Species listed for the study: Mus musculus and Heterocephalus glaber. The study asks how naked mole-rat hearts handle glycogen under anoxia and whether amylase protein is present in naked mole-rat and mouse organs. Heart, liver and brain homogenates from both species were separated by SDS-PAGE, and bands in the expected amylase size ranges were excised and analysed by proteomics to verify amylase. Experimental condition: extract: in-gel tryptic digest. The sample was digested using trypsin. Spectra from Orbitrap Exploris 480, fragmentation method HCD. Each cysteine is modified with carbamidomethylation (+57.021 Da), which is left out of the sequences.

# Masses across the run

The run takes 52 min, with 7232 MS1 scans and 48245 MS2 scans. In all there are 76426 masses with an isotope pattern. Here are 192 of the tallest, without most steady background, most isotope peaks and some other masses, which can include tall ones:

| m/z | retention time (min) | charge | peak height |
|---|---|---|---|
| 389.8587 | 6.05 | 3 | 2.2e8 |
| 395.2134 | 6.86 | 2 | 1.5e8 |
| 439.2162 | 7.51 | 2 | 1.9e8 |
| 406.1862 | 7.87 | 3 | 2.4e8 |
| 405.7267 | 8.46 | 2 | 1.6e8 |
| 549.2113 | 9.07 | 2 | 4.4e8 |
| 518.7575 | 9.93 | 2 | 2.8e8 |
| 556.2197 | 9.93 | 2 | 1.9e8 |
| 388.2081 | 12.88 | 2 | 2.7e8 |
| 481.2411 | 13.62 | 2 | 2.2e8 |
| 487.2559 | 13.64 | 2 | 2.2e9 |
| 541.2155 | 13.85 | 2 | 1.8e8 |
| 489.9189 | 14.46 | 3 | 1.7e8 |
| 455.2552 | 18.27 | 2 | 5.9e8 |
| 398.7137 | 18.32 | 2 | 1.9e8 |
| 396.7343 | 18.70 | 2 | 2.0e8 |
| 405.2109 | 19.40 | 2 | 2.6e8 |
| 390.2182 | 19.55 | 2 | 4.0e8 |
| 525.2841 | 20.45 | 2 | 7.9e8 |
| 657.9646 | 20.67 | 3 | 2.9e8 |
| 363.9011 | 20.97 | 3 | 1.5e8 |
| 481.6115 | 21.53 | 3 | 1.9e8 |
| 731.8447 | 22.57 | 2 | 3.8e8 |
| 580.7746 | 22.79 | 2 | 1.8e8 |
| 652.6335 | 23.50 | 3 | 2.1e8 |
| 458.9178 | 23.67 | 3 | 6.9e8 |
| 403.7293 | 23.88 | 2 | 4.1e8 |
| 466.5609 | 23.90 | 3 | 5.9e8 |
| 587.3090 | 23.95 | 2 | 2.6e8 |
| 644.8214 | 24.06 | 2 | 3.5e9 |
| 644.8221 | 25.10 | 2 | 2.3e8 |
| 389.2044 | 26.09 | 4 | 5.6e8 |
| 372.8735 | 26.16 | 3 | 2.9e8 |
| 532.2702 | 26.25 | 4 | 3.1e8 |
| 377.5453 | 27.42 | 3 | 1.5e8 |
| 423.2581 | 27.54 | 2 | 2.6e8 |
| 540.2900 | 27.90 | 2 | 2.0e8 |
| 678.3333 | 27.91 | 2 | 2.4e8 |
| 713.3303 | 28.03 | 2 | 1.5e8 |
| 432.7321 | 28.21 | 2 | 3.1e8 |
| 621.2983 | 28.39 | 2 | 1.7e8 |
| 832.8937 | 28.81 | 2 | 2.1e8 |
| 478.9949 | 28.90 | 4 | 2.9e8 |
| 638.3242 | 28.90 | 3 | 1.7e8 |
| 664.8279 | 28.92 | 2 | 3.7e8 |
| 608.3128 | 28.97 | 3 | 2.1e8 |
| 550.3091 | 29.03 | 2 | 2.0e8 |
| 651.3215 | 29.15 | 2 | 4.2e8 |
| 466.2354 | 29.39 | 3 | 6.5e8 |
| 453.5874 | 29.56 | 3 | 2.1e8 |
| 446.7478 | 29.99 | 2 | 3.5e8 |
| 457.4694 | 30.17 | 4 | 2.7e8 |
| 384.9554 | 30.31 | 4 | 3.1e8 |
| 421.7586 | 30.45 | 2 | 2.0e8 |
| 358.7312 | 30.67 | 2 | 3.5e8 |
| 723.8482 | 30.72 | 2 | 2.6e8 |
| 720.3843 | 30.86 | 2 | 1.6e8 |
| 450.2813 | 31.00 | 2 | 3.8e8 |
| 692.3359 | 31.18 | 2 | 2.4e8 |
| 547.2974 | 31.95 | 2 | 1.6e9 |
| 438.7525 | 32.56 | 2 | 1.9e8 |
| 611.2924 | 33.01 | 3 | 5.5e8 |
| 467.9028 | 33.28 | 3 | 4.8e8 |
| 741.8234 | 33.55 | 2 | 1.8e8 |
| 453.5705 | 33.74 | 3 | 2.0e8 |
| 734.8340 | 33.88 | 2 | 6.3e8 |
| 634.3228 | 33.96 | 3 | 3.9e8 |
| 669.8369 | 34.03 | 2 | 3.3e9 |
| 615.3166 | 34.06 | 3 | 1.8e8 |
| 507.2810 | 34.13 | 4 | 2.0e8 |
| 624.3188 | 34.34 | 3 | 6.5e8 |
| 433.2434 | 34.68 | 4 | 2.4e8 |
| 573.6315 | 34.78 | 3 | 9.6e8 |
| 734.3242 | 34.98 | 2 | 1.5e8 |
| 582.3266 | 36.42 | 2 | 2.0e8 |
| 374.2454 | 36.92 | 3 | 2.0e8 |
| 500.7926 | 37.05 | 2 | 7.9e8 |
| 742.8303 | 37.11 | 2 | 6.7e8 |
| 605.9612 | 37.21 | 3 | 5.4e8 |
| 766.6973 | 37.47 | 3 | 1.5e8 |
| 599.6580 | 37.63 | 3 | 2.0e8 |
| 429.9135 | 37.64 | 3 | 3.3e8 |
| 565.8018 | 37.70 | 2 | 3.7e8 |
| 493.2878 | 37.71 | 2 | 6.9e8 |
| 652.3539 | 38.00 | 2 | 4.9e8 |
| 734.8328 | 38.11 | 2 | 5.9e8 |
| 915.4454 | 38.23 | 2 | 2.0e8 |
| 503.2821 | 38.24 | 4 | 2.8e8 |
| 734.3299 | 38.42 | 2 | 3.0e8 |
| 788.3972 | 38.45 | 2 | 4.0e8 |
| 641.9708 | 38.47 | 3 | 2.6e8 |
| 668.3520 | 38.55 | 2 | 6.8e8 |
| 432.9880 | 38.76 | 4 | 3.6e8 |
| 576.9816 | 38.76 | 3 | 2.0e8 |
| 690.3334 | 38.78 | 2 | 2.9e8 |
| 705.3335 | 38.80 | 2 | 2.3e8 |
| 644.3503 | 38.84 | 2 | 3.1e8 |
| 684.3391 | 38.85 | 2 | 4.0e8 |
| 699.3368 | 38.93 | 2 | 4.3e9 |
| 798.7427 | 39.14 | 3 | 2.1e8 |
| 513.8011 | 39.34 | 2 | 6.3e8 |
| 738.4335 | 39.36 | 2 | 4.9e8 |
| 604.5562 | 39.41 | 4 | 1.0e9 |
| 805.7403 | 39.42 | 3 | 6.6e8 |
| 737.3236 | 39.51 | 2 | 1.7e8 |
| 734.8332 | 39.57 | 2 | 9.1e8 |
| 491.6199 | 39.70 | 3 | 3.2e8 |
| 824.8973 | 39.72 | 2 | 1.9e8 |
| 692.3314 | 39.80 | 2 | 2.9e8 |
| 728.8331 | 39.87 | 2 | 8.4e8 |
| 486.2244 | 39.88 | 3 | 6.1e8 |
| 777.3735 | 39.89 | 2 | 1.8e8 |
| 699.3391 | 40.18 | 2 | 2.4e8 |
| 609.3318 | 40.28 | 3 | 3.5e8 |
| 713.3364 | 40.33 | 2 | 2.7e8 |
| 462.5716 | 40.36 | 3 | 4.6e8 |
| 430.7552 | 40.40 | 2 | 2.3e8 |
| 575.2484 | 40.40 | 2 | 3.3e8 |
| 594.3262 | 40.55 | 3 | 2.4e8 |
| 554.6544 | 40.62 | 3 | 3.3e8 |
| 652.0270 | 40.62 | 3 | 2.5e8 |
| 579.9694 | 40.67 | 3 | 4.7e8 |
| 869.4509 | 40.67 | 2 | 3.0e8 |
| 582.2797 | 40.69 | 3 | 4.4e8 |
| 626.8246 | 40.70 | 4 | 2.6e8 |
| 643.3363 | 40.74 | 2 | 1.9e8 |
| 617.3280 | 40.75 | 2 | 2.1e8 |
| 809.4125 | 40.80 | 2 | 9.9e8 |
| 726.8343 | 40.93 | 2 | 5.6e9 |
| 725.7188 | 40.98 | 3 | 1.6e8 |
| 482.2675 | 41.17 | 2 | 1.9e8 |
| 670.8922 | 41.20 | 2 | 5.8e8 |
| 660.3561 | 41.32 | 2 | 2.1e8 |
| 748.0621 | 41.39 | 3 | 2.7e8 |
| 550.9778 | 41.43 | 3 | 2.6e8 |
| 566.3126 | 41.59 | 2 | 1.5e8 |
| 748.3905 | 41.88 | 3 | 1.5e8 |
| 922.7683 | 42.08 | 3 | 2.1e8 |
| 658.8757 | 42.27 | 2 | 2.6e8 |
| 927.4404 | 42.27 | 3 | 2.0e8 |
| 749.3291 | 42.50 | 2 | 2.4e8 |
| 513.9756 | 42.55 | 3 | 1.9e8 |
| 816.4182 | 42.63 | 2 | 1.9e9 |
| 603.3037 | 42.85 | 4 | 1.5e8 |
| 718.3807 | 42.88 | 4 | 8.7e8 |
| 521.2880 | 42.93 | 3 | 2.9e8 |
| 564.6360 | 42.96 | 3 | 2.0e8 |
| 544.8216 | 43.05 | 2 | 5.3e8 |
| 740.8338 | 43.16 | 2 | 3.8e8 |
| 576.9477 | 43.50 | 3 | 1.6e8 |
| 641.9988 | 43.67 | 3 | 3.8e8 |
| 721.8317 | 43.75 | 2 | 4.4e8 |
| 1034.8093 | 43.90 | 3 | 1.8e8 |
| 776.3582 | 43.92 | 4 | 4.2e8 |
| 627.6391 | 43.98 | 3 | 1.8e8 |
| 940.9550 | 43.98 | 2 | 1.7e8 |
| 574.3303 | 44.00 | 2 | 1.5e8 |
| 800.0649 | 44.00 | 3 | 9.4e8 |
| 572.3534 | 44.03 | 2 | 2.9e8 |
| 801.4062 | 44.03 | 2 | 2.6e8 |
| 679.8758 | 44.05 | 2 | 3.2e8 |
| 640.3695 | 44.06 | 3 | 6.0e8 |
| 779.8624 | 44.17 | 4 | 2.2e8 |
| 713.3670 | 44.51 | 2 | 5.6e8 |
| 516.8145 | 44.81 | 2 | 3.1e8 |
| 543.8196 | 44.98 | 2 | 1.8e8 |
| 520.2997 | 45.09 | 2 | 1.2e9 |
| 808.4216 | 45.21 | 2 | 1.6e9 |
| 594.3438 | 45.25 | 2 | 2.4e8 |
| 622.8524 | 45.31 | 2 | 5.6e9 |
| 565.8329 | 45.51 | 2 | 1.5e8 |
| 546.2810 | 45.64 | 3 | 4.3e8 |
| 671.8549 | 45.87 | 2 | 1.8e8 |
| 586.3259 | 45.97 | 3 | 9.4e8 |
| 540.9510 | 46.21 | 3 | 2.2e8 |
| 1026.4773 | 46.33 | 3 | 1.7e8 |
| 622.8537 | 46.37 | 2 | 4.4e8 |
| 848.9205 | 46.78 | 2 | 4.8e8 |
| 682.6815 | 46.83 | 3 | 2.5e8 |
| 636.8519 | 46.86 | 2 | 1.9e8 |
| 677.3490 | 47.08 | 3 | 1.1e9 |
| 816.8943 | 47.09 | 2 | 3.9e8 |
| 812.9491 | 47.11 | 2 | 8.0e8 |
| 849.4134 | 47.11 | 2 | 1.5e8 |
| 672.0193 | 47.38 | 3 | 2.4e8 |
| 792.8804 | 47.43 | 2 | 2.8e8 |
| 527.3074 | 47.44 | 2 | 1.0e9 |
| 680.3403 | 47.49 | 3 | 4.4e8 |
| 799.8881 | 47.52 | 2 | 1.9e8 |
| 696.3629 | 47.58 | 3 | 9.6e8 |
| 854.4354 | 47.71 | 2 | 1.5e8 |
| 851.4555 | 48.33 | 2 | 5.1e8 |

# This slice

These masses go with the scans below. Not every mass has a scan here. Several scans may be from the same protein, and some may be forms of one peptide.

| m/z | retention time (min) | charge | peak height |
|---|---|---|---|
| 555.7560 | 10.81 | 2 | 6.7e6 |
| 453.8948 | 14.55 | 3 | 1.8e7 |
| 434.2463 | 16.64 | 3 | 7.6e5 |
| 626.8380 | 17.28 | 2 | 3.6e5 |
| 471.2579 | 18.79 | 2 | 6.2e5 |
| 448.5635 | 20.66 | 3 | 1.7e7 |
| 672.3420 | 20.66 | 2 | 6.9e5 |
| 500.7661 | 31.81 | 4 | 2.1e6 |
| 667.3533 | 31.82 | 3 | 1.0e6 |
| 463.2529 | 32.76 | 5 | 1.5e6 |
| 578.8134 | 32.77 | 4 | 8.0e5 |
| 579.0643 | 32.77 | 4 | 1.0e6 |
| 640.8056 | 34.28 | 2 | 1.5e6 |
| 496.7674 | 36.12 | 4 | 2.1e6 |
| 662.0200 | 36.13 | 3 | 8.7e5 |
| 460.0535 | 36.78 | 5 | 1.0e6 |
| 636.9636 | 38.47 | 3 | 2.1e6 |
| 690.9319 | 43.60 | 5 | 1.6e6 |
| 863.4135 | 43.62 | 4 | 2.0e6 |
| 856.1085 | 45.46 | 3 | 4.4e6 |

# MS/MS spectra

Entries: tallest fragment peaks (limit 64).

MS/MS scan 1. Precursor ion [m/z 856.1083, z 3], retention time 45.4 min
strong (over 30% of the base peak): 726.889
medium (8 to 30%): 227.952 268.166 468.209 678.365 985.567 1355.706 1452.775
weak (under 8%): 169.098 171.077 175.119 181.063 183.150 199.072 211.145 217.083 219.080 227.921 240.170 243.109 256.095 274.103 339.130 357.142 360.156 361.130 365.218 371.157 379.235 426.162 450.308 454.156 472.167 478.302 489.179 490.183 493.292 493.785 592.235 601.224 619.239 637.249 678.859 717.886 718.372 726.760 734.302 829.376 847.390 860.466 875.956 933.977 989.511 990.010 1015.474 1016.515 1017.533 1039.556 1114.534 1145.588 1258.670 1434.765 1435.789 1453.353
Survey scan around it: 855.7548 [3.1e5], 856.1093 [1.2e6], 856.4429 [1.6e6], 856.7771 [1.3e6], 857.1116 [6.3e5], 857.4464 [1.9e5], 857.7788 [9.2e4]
Match: ESGTDFPIPAVPPGTDPETEKLIR
Posterior probability: 99%
Peak labels: internal PA at 169.10, y1 at 175.12, internal PI-CO at 183.15, b2-H2O at 199.07, internal PI at 211.15, b2 at 217.08, b3-H2O at 256.10, internal PAV at 268.17, b3 at 274.10, b4-H2O at 357.14, internal DFP at 360.16, internal PAVP at 365.22, internal PGTD at 371.16, internal PIPA at 379.24, internal PPGTD at 468.21, b5-H2O at 472.17, internal PIPAV at 478.30, b5 at 490.18, y8^2+ at 493.29, b6-H2O at 619.24, b6 at 637.25, y12^2+ at 678.37, y13-H2O^2+ at 717.89, y13-NH3^2+ at 718.37, y13^2+ at 726.89, b7 at 734.30, b8-H2O at 829.38, b8 at 847.39, y16^2+ at 860.47, y8 at 985.57, b10 at 1015.47, b11 at 1114.53, y11 at 1258.67, y12 at 1355.71, y13-H2O at 1434.77, y13 at 1452.78

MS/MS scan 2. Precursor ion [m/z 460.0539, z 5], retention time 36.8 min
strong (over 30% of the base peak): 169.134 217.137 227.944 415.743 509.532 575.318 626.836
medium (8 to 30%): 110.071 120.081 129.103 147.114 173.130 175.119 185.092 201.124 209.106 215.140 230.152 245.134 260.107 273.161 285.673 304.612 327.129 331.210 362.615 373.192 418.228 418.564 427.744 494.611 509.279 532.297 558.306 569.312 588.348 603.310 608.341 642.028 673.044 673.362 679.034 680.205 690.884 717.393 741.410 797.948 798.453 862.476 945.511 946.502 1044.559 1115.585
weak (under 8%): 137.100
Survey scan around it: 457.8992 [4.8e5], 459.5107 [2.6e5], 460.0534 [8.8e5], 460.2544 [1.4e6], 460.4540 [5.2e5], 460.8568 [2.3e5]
Match: IMQTVEITKHAVDIEEKGVR
Posterior probability: 99%
Peak labels: Imm-H at 110.07, internal TV-CO at 173.13, y1 at 175.12, internal TV at 201.12, internal HA at 209.11, internal IT at 215.14, a2 at 217.14, y4^2+ at 230.15, b2 at 245.13, internal MQ at 260.11, y5-H2O^2+ at 285.67, y3 at 331.21, b3 at 373.19, y7^2+ at 415.74, b11^3+ at 418.23, y13^3+ at 494.61, y14^3+ at 532.30, y10^2+ at 558.31, y15^3+ at 575.32, y5 at 588.35, y16^3+ at 608.34, b11^2+ at 626.84, y17^3+ at 642.03, y12^2+ at 690.88, y6 at 717.39, y13^2+ at 741.41, y14^2+ at 797.95, y14^2+ iso1 at 798.45, y15^2+ at 862.48, y8 at 945.51, b9 at 1044.56, y10 at 1115.59

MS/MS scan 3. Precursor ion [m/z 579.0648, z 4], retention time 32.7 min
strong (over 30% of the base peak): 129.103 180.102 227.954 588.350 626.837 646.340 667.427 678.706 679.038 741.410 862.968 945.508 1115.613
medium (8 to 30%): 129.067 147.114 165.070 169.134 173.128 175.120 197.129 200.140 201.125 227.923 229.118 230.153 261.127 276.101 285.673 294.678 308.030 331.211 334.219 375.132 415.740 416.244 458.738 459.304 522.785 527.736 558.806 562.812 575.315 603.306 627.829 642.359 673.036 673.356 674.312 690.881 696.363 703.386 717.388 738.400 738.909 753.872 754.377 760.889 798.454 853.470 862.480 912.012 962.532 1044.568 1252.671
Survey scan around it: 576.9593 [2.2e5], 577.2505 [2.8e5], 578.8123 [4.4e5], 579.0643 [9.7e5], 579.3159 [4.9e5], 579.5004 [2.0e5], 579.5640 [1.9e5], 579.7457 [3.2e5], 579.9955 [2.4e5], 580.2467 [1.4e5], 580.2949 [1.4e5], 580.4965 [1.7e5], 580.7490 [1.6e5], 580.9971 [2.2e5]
Match: IM[Oxidation]QTVEITKHAVDIEEKGVR via the M+1 peak
Posterior probability: 99%
Peak labels: y1 at 175.12, b2-CH4SO at 197.13, y4^2+ at 230.15, b2 at 261.13, y5-H2O^2+ at 285.67, y5^2+ at 294.68, y3 at 331.21, y7^2+ at 415.74, y7^2+ iso1 at 416.24, y4 at 459.30, y9^2+ at 522.79, parent-CH4SO^4+ at 562.81, y15^3+ at 575.32, y5 at 588.35, y11^2+ at 626.84, y12^2+ at 690.88, y6 at 717.39, y13^2+ at 741.41, y15-H2O^2+ at 853.47, y15^2+ at 862.48, y16^2+ at 912.01, y8 at 945.51, y17^2+ at 962.53, y9 at 1044.57, y10 at 1115.61, y11 at 1252.67

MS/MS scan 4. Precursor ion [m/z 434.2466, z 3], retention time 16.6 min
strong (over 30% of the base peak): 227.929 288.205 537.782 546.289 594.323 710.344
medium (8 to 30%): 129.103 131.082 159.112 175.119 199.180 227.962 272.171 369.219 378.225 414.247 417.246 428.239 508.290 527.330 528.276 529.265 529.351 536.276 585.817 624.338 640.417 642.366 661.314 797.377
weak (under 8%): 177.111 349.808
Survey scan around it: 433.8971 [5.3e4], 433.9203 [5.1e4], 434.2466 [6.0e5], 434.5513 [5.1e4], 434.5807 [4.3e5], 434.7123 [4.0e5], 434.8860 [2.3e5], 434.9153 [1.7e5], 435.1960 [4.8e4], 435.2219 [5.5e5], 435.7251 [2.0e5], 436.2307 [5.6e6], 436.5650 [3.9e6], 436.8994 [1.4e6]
Match: LIREKDEELR
Posterior probability: 99%
Peak labels: y1 at 175.12, a2 at 199.18, y2 at 288.21, b6-H2O^2+ at 369.22, b6^2+ at 378.23, internal REK at 414.25, y3 at 417.25, parent-H2O^3+ at 428.24, internal IREK at 527.33, y4-H2O at 528.28, y4-NH3 at 529.27, y8^2+ at 537.78, y4 at 546.29, y9^2+ at 594.32, b5 at 640.42, y5 at 661.31

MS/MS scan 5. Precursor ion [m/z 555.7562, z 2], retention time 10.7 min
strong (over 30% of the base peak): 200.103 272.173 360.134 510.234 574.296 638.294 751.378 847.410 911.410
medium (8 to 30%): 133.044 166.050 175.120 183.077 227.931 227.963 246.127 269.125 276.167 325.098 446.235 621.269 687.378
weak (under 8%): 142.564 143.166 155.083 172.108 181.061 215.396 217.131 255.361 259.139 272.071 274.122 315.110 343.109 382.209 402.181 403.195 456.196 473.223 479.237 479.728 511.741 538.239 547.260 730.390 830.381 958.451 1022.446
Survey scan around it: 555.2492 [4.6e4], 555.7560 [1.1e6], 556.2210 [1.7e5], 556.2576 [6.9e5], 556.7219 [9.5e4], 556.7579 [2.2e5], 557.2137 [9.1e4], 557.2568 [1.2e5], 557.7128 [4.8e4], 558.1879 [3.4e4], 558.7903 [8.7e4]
Match: AQCIQSM[Oxidation]TR
Posterior probability: 99%
Peak labels: Imm-C(cam) at 133.04, a2 at 172.11, y1 at 175.12, b2-NH3 at 183.08, b2 at 200.10, internal CI-CO at 246.13, y2-NH3 at 259.14, internal CI at 274.12, y2 at 276.17, b3-NH3 at 343.11, b3 at 360.13, internal QCI at 402.18, y4-CH4SO at 446.24, b4-NH3 at 456.20, b4 at 473.22, y4 at 510.23, y5-CH4SO at 574.30, y5-NH3 at 621.27, y5 at 638.29, y6-CH4SO at 687.38, y6 at 751.38, y7-CH4SO at 847.41, y7 at 911.41, y8-NH3 at 1022.45

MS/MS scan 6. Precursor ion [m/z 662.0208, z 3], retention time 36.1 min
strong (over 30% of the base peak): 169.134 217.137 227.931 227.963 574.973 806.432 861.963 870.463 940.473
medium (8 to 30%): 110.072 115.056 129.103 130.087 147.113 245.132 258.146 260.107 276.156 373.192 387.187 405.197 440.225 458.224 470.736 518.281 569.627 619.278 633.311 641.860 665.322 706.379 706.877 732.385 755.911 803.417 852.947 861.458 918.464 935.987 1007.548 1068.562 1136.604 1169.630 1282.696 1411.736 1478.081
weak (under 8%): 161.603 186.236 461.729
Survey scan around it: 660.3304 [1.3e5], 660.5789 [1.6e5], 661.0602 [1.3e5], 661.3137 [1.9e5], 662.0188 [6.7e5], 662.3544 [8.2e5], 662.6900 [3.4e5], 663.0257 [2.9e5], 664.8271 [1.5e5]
Compared with scan 2, this peptide measures about 312.19 Da lighter. The peaks in common include that scan's b2 and b3. Shifted by that mass, divided by the ion's charge: scan 2's y5 to 276.16 (y2 here), y6 to 405.20 (y3 here), y8 to 633.31 (y5 here), y14^2+ to 641.86 (y11^2+ here), y15^2+ to 706.38 (y12^2+ here).
Match: IMQTVEITKHAVDIEEK
Posterior probability: 99%
Peak labels: Imm-H at 110.07, y1-H2O at 129.10, y1-NH3 at 130.09, y1 at 147.11, a2 at 217.14, b2 at 245.13, y2-H2O at 258.15, internal MQ at 260.11, y2 at 276.16, b3 at 373.19, y3-H2O at 387.19, y3 at 405.20, internal QTVE at 458.22, y8-H2O^2+ at 461.73, y8^2+ at 470.74, y4 at 518.28, y5 at 633.31, y11^2+ at 641.86, y12^2+ at 706.38, y12^2+ iso1 at 706.88, y6 at 732.39, y13^2+ at 755.91, y7 at 803.42, y14^2+ at 806.43, y15-H2O^2+ at 861.46, y15-NH3^2+ at 861.96, y15^2+ at 870.46, y16^2+ at 935.99, y8 at 940.47, y9 at 1068.56, y10 at 1169.63, y11 at 1282.70, y12 at 1411.74

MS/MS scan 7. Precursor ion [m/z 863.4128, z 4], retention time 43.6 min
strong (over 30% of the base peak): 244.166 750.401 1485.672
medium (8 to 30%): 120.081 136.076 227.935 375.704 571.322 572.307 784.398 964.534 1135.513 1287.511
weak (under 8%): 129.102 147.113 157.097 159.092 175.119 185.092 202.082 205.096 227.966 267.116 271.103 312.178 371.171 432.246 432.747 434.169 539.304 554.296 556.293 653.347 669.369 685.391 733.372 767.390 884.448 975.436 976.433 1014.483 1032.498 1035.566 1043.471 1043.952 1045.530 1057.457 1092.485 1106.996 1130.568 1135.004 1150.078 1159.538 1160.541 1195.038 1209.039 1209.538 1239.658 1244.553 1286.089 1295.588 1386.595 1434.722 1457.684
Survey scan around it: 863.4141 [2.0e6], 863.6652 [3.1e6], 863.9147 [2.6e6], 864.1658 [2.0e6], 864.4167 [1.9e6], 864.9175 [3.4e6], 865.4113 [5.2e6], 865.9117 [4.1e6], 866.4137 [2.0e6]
Match: SPWGKLDPYDSSEDDKEYVGFATLPNQVHR
Posterior probability: 99%
Peak labels: Imm-F at 120.08, Imm-Y at 136.08, a2 at 157.10, Imm-W at 159.09, y1 at 175.12, b2 at 185.09, internal GF at 205.10, y2 at 312.18, b3 at 371.17, y6^2+ at 375.70, y7^2+ at 432.25, y4 at 539.30, b5 at 556.29, y5 at 653.35, b6 at 669.37, y6-NH3 at 733.37, y6 at 750.40, b7 at 784.40, y8 at 964.53, y9 at 1035.57, b20^2+ at 1135.00, b10 at 1159.54, b10 iso1 at 1160.54, y11 at 1239.66

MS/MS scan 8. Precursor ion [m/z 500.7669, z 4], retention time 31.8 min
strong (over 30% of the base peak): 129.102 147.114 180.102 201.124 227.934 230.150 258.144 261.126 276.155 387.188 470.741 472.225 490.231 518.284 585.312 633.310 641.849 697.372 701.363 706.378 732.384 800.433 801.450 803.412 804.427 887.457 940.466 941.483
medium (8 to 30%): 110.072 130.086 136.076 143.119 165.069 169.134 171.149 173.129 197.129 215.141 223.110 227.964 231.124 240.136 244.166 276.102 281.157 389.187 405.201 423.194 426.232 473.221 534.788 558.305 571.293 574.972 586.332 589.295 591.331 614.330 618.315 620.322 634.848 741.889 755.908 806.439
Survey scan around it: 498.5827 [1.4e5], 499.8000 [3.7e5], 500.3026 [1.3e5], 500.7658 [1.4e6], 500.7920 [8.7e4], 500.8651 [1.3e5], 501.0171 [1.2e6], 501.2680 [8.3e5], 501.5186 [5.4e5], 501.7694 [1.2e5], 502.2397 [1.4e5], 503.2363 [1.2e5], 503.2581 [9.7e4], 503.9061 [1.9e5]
Compared with scan 6, the neutral mass is about 16.00 Da heavier. Shared peaks include scan 6's y6, y7, y8, y8^2+, y11^2+, y12^2+, y13^2+ and y14^2+. Moved by the same mass: scan 6's b2 to 261.13, b3 to 389.19.
Match: IM[Oxidation]QTVEITKHAVDIEEK
Posterior probability: 99%
Peak labels: Imm-H at 110.07, y1-H2O at 129.10, y1-NH3 at 130.09, y1 at 147.11, internal TV-CO at 173.13, b2-CH4SO at 197.13, internal TV at 201.12, internal IT at 215.14, internal TK at 230.15, y2-H2O at 258.14, b2 at 261.13, internal M[Oxidation]Q at 276.10, y2 at 276.16, y3-H2O at 387.19, b3 at 389.19, y3 at 405.20, b4-CH4SO at 426.23, y8^2+ at 470.74, b4-H2O at 472.23, b4 at 490.23, y4 at 518.28, y9^2+ at 534.79, b5-H2O at 571.29, y10^2+ at 585.31, b5 at 589.30, y5 at 633.31, b11^2+ at 634.85, y11^2+ at 641.85, y12-H2O^2+ at 697.37, y12^2+ at 706.38, y6 at 732.38, b13^2+ at 741.89, y13^2+ at 755.91, y7 at 803.41, y14^2+ at 806.44, y8 at 940.47

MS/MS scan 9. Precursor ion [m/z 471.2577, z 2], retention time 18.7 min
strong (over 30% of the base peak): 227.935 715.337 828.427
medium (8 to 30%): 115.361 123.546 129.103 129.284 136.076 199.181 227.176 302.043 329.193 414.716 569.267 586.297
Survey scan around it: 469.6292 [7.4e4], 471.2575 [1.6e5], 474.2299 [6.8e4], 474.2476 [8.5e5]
Match: ILEQEGPR
Posterior probability: 98%
Peak labels: a2 at 199.18, b2 at 227.18, y3 at 329.19, y7^2+ at 414.72, y5-NH3 at 569.27, y5 at 586.30, y6 at 715.34, y7 at 828.43

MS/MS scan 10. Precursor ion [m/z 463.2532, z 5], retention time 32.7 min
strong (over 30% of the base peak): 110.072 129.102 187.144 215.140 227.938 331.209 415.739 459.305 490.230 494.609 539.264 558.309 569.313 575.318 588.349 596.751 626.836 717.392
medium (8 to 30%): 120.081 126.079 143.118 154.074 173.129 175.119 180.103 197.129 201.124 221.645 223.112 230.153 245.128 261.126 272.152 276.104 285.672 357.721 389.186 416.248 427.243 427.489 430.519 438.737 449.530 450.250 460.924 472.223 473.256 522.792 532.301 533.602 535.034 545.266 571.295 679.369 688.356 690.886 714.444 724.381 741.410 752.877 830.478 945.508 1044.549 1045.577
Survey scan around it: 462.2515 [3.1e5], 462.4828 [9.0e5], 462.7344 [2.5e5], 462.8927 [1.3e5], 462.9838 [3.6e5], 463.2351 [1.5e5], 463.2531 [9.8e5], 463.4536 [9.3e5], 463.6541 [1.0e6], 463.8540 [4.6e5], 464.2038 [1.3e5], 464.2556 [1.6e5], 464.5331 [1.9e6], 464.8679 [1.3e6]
Compared with scan 2, this peptide measures about 16.00 Da heavier. The peaks in common include scan 2's y7^2+, y8, y10^2+, y12^2+, y13^2+, y13^3+, y14^3+ and y15^3+. Shifted by that mass: that scan's b2 to 261.13, b3 to 389.19.
Match: IM[Oxidation]QTVEITKHAVDIEEKGVR
Posterior probability: 99%
Peak labels: Imm-H at 110.07, internal TV-CO at 173.13, y1 at 175.12, internal IT-CO at 187.14, b2-CH4SO at 197.13, internal TV at 201.12, internal IT at 215.14, y4-NH3^2+ at 221.65, y4^2+ at 230.15, b2 at 261.13, internal M[Oxidation]Q at 276.10, y5-H2O^2+ at 285.67, y3 at 331.21, b3 at 389.19, y7^2+ at 415.74, y4 at 459.31, y12^3+ at 460.92, b4-H2O at 472.22, y8^2+ at 473.26, b4 at 490.23, y13^3+ at 494.61, y9^2+ at 522.79, y14^3+ at 532.30, y10^2+ at 558.31, b5-H2O at 571.30, y15^3+ at 575.32, y5 at 588.35, y11^2+ at 626.84, y12^2+ at 690.89, y6 at 717.39, y13^2+ at 741.41, y7 at 830.48, y8 at 945.51

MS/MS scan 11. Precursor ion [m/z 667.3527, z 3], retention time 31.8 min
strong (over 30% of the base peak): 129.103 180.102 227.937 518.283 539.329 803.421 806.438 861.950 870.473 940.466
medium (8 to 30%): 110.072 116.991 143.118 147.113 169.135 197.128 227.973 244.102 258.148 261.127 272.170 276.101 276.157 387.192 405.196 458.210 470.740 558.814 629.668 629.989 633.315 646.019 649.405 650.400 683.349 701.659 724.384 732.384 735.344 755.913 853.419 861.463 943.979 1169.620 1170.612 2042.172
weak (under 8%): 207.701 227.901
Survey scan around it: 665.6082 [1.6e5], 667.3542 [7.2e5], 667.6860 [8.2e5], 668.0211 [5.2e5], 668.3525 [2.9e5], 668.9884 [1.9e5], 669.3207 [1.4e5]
Same neutral mass as scan 8, in a different charge state and at about the same time. Recurring here: that scan's y4, y5, y6, y7, y8, y8^2+, y13^2+ and y14^2+.
Match: IM[Oxidation]QTVEITKHAVDIEEK
Posterior probability: 99%
Peak labels: Imm-H at 110.07, y1-H2O at 129.10, y1 at 147.11, b2-CH4SO at 197.13, y2-H2O at 258.15, b2 at 261.13, internal M[Oxidation]Q at 276.10, y2 at 276.16, y3-H2O at 387.19, y3 at 405.20, y8^2+ at 470.74, y4 at 518.28, y5 at 633.32, parent-CH4SO^3+ at 646.02, y6 at 732.38, y13^2+ at 755.91, y7 at 803.42, y14^2+ at 806.44, y15-H2O^2+ at 861.46, y15-NH3^2+ at 861.95, y15^2+ at 870.47, y8 at 940.47, y16^2+ at 943.98, y10 at 1169.62

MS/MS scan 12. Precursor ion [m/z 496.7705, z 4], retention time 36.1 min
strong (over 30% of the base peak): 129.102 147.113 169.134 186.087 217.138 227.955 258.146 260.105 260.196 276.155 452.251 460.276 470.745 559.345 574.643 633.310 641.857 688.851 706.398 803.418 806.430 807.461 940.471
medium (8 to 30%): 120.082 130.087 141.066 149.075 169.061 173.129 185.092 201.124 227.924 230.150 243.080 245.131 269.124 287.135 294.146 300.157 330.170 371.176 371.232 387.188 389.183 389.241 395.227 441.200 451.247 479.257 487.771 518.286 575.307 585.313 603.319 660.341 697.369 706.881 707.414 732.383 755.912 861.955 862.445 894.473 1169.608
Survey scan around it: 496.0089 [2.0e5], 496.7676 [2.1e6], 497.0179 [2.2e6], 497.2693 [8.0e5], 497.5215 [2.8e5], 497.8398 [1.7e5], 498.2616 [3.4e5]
The same neutral mass as scan 6, in a different charge state and at about the same time. Recurring here: that scan's y6, y7, y8, y8^2+, y10, y11^2+, y13^2+ and y14^2+.
Match: IMQTVEITKHAVDIEEK
Posterior probability: 90%
Peak labels: y1-H2O at 129.10, y1-NH3 at 130.09, y1 at 147.11, a2 at 217.14, b2 at 245.13, y2-H2O at 258.15, y2 at 276.16, y3-H2O at 387.19, b12^3+ at 451.25, y8^2+ at 470.75, y4 at 518.29, y10^2+ at 585.31, y5 at 633.31, y11^2+ at 641.86, y12-H2O^2+ at 697.37, y6 at 732.38, y13^2+ at 755.91, y7 at 803.42, y14^2+ at 806.43, y15-NH3^2+ at 861.96, y8 at 940.47, y10 at 1169.61
Probable second peptide in the scan: ANTFVAELK [z=2] - b2 at 186.09, y2 at 260.20, b3 at 287.14, y3 at 389.24, y4 at 460.28, y5 at 559.35, y7 at 807.46

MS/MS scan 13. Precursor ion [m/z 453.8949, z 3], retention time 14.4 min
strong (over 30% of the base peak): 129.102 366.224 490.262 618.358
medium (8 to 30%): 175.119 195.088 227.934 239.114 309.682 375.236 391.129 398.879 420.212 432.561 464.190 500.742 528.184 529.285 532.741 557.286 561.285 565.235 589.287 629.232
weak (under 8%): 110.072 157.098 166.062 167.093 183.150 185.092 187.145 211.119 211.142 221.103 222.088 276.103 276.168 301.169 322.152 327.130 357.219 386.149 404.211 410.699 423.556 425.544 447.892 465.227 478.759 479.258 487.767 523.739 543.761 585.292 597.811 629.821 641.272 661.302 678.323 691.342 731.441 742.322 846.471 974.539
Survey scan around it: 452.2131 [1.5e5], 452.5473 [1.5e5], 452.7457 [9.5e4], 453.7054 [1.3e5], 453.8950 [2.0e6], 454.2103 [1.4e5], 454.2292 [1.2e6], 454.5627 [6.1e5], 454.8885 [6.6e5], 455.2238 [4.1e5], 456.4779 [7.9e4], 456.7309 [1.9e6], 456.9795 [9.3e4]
Match: THM[Oxidation]QDLKDVTR
Posterior probability: 99%
Peak labels: Imm-H at 110.07, y1 at 175.12, a2 at 211.12, b2-H2O at 221.10, b2 at 239.11, internal M[Oxidation]Q at 276.10, y2 at 276.17, y5-NH3^2+ at 301.17, y5^2+ at 309.68, b3-CH4SO at 322.15, y6^2+ at 366.22, y3 at 375.24, b3 at 386.15, internal M[Oxidation]QD at 391.13, y10^3+ at 420.21, parent-CH4SO^3+ at 432.56, parent-H2O^3+ at 447.89, y8-H2O^2+ at 478.76, y8-NH3^2+ at 479.26, y8^2+ at 487.77, y4 at 490.26, internal HM[Oxidation]QD at 528.18, y9-CH4SO^2+ at 529.29, y9^2+ at 561.29, b5-CH4SO at 565.24, y10-CH4SO^2+ at 597.81, y5 at 618.36, b5 at 629.23, y10^2+ at 629.82, b6-CH4SO at 678.32, y6 at 731.44, b6 at 742.32, y7 at 846.47, y8 at 974.54

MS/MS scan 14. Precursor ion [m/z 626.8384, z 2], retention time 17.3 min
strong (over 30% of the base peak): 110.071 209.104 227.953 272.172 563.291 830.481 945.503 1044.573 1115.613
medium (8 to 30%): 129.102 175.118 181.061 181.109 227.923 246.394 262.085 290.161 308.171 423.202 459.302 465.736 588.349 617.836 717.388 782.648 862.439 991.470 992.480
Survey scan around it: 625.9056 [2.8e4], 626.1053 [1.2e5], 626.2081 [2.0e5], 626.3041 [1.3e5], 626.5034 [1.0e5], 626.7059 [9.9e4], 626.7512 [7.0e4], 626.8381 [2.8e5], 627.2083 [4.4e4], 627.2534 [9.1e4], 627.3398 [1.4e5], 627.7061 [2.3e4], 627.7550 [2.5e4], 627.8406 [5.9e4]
Relative to scan 2, this peptide measures about 1043.57 Da lighter. Recurring here: that scan's y1, y5, y6 and y8.
Match: HAVDIEEKGVR
Posterior probability: 99%
Peak labels: Imm-H at 110.07, y1 at 175.12, a2 at 181.11, b2 at 209.10, b3-H2O at 290.16, b3 at 308.17, b4 at 423.20, y4 at 459.30, y5 at 588.35, parent-H2O^2+ at 617.84, y6 at 717.39, y7 at 830.48, y8 at 945.50, y9 at 1044.57, y10 at 1115.61

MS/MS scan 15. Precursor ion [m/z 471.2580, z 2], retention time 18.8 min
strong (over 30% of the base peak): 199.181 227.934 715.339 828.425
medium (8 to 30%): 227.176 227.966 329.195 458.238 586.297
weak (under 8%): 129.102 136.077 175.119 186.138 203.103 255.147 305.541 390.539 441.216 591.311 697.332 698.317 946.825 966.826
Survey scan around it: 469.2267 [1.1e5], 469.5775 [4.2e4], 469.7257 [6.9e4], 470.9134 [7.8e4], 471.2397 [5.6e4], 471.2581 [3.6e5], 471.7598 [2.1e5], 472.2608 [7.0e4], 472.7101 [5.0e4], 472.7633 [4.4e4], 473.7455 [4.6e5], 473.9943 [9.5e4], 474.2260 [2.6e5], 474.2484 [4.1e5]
The same precursor as scan 9 and at about the same time. Recurring here: that scan's b2, y3, y5, y6 and y7.
Match: ILEQEGPR
Posterior probability: 99%
Peak labels: y1 at 175.12, a2 at 199.18, b2 at 227.18, y2-NH3 at 255.15, y3 at 329.20, y4-NH3 at 441.22, y4 at 458.24, y5 at 586.30, y6-H2O at 697.33, y6-NH3 at 698.32, y6 at 715.34, y7 at 828.43

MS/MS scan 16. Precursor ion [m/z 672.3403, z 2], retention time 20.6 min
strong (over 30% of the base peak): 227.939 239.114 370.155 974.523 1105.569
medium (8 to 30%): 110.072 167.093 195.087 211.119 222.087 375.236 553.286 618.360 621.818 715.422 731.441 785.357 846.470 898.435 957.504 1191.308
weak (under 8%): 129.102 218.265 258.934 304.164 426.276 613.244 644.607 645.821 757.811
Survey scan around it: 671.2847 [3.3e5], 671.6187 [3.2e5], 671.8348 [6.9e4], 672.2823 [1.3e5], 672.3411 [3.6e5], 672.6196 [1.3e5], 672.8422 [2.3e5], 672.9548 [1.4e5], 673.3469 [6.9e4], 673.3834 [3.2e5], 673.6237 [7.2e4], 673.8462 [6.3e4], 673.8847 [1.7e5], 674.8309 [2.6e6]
Relative to scan 13, the neutral mass is about 16.00 Da lighter. Shared peaks include that scan's b2, y3, y5, y6, y7 and y8. Moved by the same mass, divided by the ion's charge: scan 13's b3 to 370.16, b5 to 613.24, y9^2+ to 553.29, y10^2+ to 621.82.
Match: THMQDLKDVTR
Posterior probability: 99%
Peak labels: Imm-H at 110.07, a2 at 211.12, b2 at 239.11, b3 at 370.16, y3 at 375.24, y9^2+ at 553.29, b5 at 613.24, y5 at 618.36, y10^2+ at 621.82, y6 at 731.44, y7 at 846.47, y8-NH3 at 957.50, y8 at 974.52, y9 at 1105.57

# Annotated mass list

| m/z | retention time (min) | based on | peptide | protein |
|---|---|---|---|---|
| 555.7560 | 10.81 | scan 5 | AQCIQSM[Oxidation]TR | Septin4 |
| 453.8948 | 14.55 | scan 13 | THM[Oxidation]QDLKDVTR | Septin4 |
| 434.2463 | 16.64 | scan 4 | LIREKDEELR | Septin4 (or a close relative) |
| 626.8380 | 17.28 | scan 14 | HAVDIEEKGVR | Septin4 |
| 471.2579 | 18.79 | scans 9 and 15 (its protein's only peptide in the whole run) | ILEQEGPR | Slc25a23 (rests on one peptide) |
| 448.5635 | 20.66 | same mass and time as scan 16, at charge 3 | THMQDLKDVTR | Septin4 |
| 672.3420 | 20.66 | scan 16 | THMQDLKDVTR | Septin4 |
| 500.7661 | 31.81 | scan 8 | IM[Oxidation]QTVEITKHAVDIEEK | Septin4 |
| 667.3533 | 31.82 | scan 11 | IM[Oxidation]QTVEITKHAVDIEEK | Septin4 |
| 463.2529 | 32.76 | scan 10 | IM[Oxidation]QTVEITKHAVDIEEKGVR | Septin4 |
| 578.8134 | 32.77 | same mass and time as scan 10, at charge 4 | IM[Oxidation]QTVEITKHAVDIEEKGVR | Septin4 |
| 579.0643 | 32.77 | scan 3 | IM[Oxidation]QTVEITKHAVDIEEKGVR via the M+1 peak | Septin4 |
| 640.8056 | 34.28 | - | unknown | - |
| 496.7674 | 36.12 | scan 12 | IMQTVEITKHAVDIEEK | Septin4 |
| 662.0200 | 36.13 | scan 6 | IMQTVEITKHAVDIEEK | Septin4 |
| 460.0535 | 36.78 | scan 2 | IMQTVEITKHAVDIEEKGVR | Septin4 |
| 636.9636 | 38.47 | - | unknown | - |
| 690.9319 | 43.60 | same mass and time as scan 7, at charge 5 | SPWGKLDPYDSSEDDKEYVGFATLPNQVHR | Septin4 |
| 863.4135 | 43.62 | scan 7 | SPWGKLDPYDSSEDDKEYVGFATLPNQVHR | Septin4 |
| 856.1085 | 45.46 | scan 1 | ESGTDFPIPAVPPGTDPETEKLIR | Septin4 |

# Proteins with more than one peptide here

- Scans 1, 2, 3, 4, 5, 6, 7, 8, 10, 11, 12, 13, 14 and 16: 8 peptides of Septin-4 (Septin4, P28661, Mus musculus). These scans cover residues 107-136, 182-201, 390-400, 409-417 and 431-461 of its 478 residues. 1 of the peptides could also come from a close relative.